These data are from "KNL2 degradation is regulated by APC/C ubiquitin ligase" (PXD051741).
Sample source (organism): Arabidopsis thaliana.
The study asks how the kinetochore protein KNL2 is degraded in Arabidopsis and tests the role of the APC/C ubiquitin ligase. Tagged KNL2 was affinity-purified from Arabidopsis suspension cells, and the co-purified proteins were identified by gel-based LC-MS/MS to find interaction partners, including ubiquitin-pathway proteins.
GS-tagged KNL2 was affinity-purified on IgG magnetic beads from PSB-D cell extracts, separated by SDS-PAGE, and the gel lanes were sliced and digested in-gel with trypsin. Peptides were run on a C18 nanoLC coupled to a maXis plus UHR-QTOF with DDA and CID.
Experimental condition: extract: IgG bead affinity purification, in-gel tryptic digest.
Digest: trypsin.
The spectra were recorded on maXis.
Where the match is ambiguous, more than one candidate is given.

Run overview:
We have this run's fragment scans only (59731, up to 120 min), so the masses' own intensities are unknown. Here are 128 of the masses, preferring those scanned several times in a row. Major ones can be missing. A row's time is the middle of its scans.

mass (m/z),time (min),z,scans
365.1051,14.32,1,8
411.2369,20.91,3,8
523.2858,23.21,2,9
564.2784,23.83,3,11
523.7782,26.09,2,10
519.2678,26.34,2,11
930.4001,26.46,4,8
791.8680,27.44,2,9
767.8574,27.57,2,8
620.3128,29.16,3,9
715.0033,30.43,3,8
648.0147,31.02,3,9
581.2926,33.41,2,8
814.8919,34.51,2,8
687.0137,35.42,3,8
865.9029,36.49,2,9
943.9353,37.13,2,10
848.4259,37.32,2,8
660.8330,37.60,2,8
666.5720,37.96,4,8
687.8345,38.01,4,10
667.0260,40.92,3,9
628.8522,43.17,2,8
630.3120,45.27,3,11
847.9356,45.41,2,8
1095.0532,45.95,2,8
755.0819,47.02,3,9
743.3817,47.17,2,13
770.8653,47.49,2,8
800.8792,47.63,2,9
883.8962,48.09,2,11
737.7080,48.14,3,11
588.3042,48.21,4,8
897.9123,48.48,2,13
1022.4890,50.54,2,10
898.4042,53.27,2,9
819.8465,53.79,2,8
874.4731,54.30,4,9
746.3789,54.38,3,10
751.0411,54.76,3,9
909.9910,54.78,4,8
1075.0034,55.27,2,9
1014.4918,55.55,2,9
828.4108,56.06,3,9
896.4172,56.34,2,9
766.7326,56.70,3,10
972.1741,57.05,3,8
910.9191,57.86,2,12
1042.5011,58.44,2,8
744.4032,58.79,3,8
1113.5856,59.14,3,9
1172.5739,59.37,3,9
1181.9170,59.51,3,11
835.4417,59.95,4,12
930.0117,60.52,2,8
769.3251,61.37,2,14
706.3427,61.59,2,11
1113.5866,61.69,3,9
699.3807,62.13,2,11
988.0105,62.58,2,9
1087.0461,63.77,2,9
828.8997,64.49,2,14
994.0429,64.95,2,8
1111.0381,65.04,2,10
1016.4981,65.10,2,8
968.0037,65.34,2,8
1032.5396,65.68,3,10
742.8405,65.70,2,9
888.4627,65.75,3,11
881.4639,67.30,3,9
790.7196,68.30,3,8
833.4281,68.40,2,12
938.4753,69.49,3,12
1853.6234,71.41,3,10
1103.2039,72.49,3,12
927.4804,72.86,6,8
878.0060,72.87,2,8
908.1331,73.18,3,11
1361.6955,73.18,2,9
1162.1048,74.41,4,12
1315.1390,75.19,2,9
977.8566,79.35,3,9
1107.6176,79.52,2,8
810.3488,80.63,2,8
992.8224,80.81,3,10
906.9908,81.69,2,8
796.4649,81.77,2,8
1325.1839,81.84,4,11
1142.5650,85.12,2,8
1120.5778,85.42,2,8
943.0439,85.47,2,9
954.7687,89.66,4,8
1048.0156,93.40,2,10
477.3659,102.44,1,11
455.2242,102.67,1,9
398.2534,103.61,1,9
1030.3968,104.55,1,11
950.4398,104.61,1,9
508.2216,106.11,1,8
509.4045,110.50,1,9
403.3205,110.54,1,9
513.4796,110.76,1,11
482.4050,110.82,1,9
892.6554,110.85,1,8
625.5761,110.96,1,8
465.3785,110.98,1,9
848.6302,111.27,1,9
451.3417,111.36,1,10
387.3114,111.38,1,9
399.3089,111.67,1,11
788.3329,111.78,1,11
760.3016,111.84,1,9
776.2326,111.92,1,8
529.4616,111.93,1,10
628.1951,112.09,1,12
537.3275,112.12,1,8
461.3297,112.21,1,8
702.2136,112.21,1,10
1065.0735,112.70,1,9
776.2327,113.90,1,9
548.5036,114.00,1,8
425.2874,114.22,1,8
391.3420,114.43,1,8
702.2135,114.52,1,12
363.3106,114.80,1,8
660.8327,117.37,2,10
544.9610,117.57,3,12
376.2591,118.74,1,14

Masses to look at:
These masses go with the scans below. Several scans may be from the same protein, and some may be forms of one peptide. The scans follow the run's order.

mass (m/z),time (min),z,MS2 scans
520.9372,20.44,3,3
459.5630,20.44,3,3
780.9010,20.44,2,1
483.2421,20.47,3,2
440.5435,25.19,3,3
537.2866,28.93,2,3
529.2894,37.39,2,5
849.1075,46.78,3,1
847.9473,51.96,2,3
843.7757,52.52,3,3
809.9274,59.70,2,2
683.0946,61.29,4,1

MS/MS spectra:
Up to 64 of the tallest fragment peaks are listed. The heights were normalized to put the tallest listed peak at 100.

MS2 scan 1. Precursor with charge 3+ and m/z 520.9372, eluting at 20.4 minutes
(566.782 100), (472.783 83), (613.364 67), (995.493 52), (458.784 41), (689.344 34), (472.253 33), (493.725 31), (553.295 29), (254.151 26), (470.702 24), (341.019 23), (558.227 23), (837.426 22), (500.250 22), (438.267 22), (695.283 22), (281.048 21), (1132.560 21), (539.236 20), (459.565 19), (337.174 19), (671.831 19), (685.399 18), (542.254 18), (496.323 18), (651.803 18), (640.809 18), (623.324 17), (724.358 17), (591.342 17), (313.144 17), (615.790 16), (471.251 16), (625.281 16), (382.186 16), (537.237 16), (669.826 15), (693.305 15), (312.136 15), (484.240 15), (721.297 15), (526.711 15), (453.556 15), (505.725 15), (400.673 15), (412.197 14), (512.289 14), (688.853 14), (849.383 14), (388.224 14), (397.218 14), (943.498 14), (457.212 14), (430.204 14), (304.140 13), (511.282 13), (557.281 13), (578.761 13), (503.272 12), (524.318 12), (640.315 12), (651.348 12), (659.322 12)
Peaks accounted for: 337.17 y5-NH3++ | 382.19 PFH internal | 438.27 y3 | 459.57 y11+++ | 553.30 y4 | 566.78 y9++ | 623.32 b6 | 640.32 y10++ | 688.85 y11++ | 724.36 y12++ | 837.43 y6 | 995.49 y8 | 1132.56 y9
Best match: IAPFHGTFHDYKK - very strong

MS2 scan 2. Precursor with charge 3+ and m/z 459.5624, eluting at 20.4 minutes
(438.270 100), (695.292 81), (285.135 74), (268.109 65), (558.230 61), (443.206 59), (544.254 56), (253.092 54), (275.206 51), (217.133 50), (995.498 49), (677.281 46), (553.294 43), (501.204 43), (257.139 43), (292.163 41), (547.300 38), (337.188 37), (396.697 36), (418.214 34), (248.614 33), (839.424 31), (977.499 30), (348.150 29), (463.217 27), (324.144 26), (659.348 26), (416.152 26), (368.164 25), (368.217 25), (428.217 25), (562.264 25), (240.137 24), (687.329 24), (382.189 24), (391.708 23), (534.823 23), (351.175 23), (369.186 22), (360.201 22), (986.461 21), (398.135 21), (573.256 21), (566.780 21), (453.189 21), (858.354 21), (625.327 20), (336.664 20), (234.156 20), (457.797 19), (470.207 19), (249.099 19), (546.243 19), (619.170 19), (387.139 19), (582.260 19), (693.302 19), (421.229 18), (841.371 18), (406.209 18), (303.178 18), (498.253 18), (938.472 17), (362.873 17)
Compared with scan 1, the neutral mass is about 184.12 Da lighter. Recurring here: scan 1's y3, y4, y8 and y9++.
Peaks accounted for: 217.13 a2 | 275.21 y2 | 382.19 b3 | 438.27 y3 | 443.21 FHGT internal | 470.21 b8++ | 498.25 y8++ | 544.25 HDYK internal | 553.29 y4 | 566.78 y9++ | 687.33 b6 | 938.47 y7 | 977.50 y8-H2O | 995.50 y8
Best match: PFHGTFHDYKK - very strong

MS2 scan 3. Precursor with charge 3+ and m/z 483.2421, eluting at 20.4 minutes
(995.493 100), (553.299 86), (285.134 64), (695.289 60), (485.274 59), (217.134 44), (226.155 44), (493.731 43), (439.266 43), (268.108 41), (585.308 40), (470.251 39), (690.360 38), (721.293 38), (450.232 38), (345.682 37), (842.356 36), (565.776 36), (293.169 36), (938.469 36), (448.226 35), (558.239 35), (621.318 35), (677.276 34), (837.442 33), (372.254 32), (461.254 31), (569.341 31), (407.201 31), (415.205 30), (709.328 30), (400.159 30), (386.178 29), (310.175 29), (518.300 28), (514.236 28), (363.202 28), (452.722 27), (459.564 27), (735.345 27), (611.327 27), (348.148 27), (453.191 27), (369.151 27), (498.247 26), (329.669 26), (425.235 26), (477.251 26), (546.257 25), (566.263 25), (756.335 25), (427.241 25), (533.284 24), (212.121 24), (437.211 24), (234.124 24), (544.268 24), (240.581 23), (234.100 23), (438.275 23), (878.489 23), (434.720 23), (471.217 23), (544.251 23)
Relative to scan 2, this peptide measures about 71.04 Da heavier. Recurring here: scan 2's y3, y4, y7, y8 and y8++.
Peaks accounted for: 345.68 y5++ | 438.28 y3 | 459.56 y11+++ | 498.25 y8++ | 553.30 y4 | 690.36 y5 | 938.47 y7 | 995.49 y8
Best match: APFHGTFHDYKK - moderate

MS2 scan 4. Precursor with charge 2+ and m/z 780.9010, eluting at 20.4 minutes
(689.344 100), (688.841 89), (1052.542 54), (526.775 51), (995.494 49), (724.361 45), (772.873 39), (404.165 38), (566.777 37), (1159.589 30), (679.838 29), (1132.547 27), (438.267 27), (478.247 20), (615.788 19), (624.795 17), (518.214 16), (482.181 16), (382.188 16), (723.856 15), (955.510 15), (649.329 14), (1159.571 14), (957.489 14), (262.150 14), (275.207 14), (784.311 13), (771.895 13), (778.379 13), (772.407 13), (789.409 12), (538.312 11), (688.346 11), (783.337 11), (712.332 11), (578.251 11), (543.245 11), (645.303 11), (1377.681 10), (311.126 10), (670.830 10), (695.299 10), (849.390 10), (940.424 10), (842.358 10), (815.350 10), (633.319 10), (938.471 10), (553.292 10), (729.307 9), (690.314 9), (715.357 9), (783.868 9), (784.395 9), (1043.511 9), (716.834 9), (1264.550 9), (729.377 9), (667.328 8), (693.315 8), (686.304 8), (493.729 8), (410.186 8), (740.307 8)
Same neutral mass as scan 1, in a different charge state and at about the same time. Recurring here: scan 1's y3, y4, y8, y9, y9++, y11++ and y12++.
Peaks accounted for: 275.21 y2 | 382.19 PFH internal | 438.27 y3 | 553.29 y4 | 566.78 y9++ | 679.84 y11-H2O++ | 688.84 y11++ | 689.34 y11++ isotope | 715.36 y12-H2O++ | 724.36 y12++ | 771.90 parent-H2O++ | 938.47 y7 | 995.49 y8 | 1132.55 y9
Best match: IAPFHGTFHDYKK - very strong

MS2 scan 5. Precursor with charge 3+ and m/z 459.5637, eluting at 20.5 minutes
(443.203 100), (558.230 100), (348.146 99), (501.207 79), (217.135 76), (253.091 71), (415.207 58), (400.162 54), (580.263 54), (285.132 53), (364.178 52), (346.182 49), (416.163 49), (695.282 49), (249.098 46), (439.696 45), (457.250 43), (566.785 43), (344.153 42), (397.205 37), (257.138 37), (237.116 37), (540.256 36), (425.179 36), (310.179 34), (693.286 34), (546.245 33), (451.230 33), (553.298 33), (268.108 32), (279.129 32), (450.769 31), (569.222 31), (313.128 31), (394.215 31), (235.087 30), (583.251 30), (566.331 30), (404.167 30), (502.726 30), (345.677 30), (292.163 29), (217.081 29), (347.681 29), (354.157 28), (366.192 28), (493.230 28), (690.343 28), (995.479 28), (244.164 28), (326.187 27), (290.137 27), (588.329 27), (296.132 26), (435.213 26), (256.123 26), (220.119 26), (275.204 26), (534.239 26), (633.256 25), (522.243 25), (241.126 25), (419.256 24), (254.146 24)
Same precursor as scan 2 and at about the same time. The peaks in common include scan 2's y2, y4, y8 and y9++.
Peaks accounted for: 217.14 a2 | 275.20 y2 | 345.68 y5++ | 364.18 b3-H2O | 522.24 b5-H2O | 540.26 b5 | 553.30 y4 | 566.79 y9++ | 690.34 y5 | 995.48 y8
Best match: PFHGTFHDYKK - moderate

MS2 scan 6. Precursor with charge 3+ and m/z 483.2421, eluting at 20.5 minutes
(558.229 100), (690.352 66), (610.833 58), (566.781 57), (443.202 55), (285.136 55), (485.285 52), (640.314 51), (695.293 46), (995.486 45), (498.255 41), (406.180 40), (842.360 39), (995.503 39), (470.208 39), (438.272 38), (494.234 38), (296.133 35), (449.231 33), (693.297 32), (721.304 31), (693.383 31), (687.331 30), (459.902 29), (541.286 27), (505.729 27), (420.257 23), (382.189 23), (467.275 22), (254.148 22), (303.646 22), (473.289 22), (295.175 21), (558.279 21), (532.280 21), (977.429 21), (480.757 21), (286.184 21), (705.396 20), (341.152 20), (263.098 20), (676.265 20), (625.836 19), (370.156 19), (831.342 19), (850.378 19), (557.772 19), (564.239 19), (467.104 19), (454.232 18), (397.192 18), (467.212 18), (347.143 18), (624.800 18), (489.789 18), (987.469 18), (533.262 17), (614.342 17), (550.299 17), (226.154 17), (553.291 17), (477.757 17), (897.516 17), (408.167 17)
Relative to scan 2, this peptide measures about 71.04 Da heavier. Recurring here: scan 2's y3, y4, y8, y8++ and y9++. Shifted by that mass, divided by the ion's charge: scan 2's b8++ to 505.73 (b9++ here).
Peaks accounted for: 420.26 y3-H2O | 438.27 y3 | 498.26 y8++ | 505.73 b9++ | 553.29 y4 | 557.77 y9-H2O++ | 558.28 y9-H2O++ isotope | 566.78 y9++ | 640.31 y10++ | 690.35 y5 | 995.49 y8
Best match: APFHGTFHDYKK - very strong

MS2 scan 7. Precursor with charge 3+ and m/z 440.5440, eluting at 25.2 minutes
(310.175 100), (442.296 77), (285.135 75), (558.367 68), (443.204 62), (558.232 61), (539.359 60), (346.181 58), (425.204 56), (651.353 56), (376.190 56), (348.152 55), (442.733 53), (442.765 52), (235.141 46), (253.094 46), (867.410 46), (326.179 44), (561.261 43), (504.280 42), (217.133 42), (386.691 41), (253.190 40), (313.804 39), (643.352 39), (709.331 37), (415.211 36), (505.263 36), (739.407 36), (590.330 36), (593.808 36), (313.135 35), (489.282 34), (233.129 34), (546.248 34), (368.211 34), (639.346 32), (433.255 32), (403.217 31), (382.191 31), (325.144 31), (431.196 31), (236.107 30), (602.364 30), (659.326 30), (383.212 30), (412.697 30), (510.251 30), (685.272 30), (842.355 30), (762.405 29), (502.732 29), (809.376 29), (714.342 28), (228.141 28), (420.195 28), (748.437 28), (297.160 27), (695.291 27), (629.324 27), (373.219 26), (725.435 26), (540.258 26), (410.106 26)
Compared with scan 6, this peptide measures about 128.09 Da lighter. Moved by the same mass, divided by the ion's charge: that scan's y3 to 310.18 (y2 here), y4 to 425.20 (y3 here), y8 to 867.41 (y7 here), y9++ to 502.73 (y8++ here).
Peaks accounted for: 310.18 y2 | 425.20 y3 | 502.73 y8++ | 510.25 b5 | 709.33 y5 | 867.41 y7
Best match: APFHGTFHDYK - moderate

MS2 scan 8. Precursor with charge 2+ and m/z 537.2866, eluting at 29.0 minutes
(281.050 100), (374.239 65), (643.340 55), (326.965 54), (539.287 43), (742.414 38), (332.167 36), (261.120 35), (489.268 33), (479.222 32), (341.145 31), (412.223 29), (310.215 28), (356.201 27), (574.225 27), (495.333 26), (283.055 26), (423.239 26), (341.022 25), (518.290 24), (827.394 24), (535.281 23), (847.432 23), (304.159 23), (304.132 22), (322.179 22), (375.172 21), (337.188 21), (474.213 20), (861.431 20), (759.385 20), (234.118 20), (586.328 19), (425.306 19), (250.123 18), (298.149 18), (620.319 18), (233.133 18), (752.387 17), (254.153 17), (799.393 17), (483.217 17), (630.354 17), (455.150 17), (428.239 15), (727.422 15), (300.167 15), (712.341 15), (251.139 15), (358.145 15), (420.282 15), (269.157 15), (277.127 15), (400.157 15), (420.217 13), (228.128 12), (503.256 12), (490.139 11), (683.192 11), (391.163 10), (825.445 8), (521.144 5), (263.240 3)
Peaks accounted for: 322.18 y7++ | 332.17 b3 | 374.24 y4 | 489.27 y5 | 586.33 y6 | 643.34 y7 | 742.41 y8
Best match: IAM(ox)VGPN(deam)GIGK - very strong

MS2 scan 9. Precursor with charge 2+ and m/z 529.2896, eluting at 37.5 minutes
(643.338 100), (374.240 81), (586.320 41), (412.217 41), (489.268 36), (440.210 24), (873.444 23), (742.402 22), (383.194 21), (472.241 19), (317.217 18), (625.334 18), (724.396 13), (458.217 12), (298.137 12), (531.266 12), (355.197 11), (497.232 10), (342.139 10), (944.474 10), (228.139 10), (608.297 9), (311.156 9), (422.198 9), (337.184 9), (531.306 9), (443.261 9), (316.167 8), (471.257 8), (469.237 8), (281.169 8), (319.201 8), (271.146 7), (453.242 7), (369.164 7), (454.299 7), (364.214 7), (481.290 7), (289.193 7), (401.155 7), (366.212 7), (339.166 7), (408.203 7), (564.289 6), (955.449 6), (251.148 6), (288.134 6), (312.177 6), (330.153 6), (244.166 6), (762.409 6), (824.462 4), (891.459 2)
Against scan 8, this peptide measures about 15.99 Da lighter. The peaks in common include scan 8's y4, y5, y6, y7 and y8. Shifted by that mass: scan 8's b3 to 316.17.
Peaks accounted for: 288.13 MVG internal | 316.17 b3 | 317.22 y3 | 374.24 y4 | 383.19 PN(deam)GI internal | 440.21 PN(deam)GIG internal | 472.24 y5-NH3 | 489.27 y5 | 586.32 y6 | 643.34 y7 | 742.40 y8 | 873.44 y9 | 944.47 y10
Best match: IAMVGPN(deam)GIGK - very strong

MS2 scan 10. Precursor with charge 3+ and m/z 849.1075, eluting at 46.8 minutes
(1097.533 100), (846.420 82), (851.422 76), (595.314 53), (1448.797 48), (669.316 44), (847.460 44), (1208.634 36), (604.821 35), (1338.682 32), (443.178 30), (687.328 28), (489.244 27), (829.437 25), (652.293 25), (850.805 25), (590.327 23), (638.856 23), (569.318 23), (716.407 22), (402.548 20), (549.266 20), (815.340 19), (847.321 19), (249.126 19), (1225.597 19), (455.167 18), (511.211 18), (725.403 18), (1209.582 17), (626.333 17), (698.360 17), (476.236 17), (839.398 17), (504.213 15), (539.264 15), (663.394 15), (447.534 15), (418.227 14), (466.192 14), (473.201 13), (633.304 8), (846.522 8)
Peaks accounted for: 418.23 y8-H2O++ | 549.27 y10++ | 595.31 b6 | 1097.53 y10 | 1225.60 y11 | 1338.68 y12 | 1448.80 b15
Best match: SHLGSLGVTGNLALQPM(ox)YTLSGGQK - weak

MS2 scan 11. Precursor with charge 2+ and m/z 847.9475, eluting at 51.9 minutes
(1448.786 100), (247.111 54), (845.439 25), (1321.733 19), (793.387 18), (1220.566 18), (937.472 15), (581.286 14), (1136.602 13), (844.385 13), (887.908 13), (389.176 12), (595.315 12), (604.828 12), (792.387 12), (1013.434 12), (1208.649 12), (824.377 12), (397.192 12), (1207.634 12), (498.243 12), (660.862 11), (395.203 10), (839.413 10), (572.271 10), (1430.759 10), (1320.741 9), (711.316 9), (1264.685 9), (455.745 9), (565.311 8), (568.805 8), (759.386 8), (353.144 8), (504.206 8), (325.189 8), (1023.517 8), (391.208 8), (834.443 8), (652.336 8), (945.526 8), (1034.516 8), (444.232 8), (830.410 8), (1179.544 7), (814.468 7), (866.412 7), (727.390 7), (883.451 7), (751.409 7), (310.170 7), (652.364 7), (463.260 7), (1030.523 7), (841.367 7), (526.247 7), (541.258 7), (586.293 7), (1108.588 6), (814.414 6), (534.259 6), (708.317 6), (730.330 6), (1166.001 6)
Peaks accounted for: 247.11 y2 | 395.20 b4 | 568.81 b12++ | 595.32 b6 | 652.34 b7 | 652.36 b14-NH3++ | 660.86 b14++ | 751.41 b8 | 834.44 b9-H2O | 1023.52 b11 | 1136.60 b12 | 1207.63 b13 | 1320.74 b14 | 1430.76 b15-H2O | 1448.79 b15
Best match: SHLGSLGVTGNLALQPM - very strong

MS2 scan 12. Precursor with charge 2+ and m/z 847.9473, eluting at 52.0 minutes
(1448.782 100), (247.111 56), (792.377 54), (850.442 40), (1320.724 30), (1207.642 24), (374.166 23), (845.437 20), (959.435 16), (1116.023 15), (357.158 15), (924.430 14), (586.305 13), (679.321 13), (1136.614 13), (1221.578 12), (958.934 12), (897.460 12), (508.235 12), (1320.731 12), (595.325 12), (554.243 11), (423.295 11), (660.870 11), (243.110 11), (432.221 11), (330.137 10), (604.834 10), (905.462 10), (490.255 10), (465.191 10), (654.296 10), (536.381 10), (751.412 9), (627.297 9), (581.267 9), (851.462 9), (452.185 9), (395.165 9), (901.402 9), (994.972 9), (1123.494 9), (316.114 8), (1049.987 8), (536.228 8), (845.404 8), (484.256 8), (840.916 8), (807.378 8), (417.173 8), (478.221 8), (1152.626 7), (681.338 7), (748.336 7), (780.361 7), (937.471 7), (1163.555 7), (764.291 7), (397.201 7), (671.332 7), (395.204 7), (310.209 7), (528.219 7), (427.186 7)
The same precursor as scan 11 and at about the same time. Recurring here: scan 11's b6, b8, b12, b13, b14, b14++, b15 and y2.
Peaks accounted for: 247.11 y2 | 357.16 y3-H2O | 395.20 b4 | 595.33 b6 | 660.87 b14++ | 751.41 b8 | 1136.61 b12 | 1207.64 b13 | 1320.72 b14 | 1448.78 b15
Best match: SHLGSLGVTGNLALQPM - strong

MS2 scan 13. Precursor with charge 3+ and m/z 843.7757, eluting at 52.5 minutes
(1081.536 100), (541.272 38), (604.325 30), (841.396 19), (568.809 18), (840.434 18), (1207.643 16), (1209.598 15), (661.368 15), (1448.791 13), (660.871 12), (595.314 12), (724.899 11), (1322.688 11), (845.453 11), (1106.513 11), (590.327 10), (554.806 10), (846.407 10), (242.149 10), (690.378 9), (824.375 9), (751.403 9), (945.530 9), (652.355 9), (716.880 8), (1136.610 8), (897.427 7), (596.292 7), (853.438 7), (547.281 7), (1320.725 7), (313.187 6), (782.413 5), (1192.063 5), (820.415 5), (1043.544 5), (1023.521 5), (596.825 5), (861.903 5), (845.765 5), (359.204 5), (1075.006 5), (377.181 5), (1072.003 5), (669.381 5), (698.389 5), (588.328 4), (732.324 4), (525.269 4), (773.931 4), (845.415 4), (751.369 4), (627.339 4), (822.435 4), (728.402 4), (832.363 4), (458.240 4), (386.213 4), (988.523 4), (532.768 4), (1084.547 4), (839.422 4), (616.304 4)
Compared with scan 11, this peptide measures about 834.42 Da heavier. Recurring here: scan 11's b8, b11, b12, b12++, b13, b14, b14++ and b15. Shifted by that mass: that scan's y2 to 1081.54 (y10 here).
Peaks accounted for: 242.15 LQ internal | 313.19 ALQ internal | 458.24 y5-H2O | 541.27 y10++ | 568.81 b12++ | 595.31 b6 | 596.29 y11-H2O++ | 604.33 b13++ | 652.36 b14-NH3++ | 660.87 b14++ | 661.37 b14++ isotope | 690.38 y7 | 724.90 b15++ | 751.40 b8 | 839.42 y16++ | 853.44 y8 | 1023.52 b11 | 1081.54 y10 | 1136.61 b12 | 1207.64 b13 | 1209.60 y11 | 1320.73 b14 | 1322.69 y12 | 1448.79 b15
Best match: SHLGSLGVTGNLALQPMYTLSGGQK - strong

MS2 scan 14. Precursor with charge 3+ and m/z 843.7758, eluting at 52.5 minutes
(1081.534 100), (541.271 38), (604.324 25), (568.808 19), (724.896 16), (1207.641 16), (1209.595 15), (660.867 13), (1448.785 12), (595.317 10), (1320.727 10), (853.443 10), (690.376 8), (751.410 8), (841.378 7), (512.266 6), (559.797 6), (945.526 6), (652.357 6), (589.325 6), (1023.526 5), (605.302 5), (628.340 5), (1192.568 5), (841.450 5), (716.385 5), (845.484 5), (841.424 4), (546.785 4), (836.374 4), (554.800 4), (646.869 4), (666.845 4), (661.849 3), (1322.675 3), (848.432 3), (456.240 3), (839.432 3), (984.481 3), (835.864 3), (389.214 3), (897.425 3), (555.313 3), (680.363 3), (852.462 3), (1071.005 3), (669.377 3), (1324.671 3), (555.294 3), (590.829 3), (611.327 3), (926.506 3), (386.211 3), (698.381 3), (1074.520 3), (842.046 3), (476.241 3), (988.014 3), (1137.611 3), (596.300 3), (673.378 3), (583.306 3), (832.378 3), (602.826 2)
Same precursor as scan 13 and at about the same time. Recurring here: scan 13's b15++, y7, y8, y10, y10++, y11, y12 and y16++.
Peaks accounted for: 389.21 y4 | 476.24 y5 | 512.27 b11++ | 541.27 y10++ | 559.80 b12-H2O++ | 568.81 b12++ | 589.33 y6 | 595.32 b6 | 596.30 y11-H2O++ | 604.32 b13++ | 605.30 y11++ | 652.36 b14-NH3++ | 660.87 b14++ | 661.85 y12++ | 690.38 y7 | 716.39 b15-NH3++ | 724.90 b15++ | 751.41 b8 | 839.43 y16++ | 852.46 b9 | 853.44 y8 | 984.48 y9 | 1023.53 b11 | 1081.53 y10 | 1192.57 y11-NH3 | 1207.64 b13 | 1209.60 y11 | 1320.73 b14 | 1322.68 y12 | 1448.79 b15
Best match: SHLGSLGVTGNLALQPMYTLSGGQK - very strong

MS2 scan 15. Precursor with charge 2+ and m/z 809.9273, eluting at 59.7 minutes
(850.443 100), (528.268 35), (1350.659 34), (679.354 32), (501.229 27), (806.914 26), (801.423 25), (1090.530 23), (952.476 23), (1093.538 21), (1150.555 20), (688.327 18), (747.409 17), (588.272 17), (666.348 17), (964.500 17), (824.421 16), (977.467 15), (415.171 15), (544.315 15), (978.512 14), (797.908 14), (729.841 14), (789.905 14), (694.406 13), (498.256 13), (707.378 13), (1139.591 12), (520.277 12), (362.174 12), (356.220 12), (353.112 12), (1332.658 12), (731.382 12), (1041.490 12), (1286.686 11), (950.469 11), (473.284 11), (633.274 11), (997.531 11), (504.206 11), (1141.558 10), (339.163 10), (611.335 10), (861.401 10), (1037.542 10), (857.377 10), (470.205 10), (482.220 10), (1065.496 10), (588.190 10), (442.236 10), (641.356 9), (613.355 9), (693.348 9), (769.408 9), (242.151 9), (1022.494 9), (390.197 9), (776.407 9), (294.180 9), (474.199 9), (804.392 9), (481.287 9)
Peaks accounted for: 356.22 b3 | 528.27 b5 | 613.36 a6 | 641.36 b6 | 666.35 y6 | 769.41 b7 | 801.42 parent-NH3++ | 850.44 y8 | 978.51 y9 | 1332.66 y13-H2O | 1350.66 y13
Best match: (ac)-LISGDLQPSSGTVFR - weak

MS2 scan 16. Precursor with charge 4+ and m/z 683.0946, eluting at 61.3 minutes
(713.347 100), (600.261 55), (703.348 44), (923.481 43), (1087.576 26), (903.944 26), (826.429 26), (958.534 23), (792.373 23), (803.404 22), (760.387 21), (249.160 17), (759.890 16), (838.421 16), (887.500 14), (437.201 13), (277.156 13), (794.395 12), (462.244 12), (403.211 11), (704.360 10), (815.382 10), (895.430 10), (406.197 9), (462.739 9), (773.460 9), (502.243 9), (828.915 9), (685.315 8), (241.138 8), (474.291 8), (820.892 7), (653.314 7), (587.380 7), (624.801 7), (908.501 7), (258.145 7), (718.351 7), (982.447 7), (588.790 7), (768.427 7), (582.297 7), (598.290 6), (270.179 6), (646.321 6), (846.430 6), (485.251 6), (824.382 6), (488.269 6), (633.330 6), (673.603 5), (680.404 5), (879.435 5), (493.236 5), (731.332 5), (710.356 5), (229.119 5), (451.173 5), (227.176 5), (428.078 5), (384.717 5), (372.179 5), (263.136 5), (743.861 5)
Peaks accounted for: 227.18 LL internal | 229.12 LD internal | 249.16 LY-CO internal | 270.18 b3 | 277.16 LY internal | 437.20 y3 | 462.24 y7++ | 600.26 y4 | 703.35 b13++ | 713.35 y5 | 759.89 b14++ | 760.39 b14++ isotope | 794.40 b15-H2O++ | 803.40 b15++ | 826.43 y6 | 838.42 b16-NH3++ | 895.43 b17-NH3++ | 903.94 b17++ | 923.48 y7
Best match: VAVFSQHHVDGLDLSSNPLLYMMR - strong

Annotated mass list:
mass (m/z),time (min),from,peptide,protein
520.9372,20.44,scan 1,IAPFHGTFHDYKK,ABCF3
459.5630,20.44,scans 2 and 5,PFHGTFHDYKK,ABCF3
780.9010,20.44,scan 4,IAPFHGTFHDYKK,ABCF3
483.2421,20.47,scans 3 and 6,APFHGTFHDYKK,ABCF3
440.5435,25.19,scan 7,APFHGTFHDYK (uncertain),"ABCF3, if the peptide is right"
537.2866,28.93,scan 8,IAM(ox)VGPN(deam)GIGK,ABCF3
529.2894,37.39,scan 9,IAMVGPN(deam)GIGK,ABCF3
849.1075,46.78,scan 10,SHLGSLGVTGNLALQPM(ox)YTLSGGQK (uncertain),"ABCF3, if the peptide is right"
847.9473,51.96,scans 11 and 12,SHLGSLGVTGNLALQPM,ABCF3
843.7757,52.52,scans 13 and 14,SHLGSLGVTGNLALQPMYTLSGGQK,ABCF3
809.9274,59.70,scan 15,(ac)-LISGDLQPSSGTVFR (only a guess),"ABCF3, if the peptide is right"
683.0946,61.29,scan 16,VAVFSQHHVDGLDLSSNPLLYMMR,ABCF3

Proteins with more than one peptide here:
- Scans 1, 2, 4, 6, 8, 9, 11, 12, 13, 14 and 16: 7 peptides of ABC transporter F family member 3 (ABCF3, Q8H0V6). These scans cover residues 533-543, 569-592, 604-628 and 697-709 of its 715 residues. Scans 3, 5, 7, 10 and 15 may belong here too.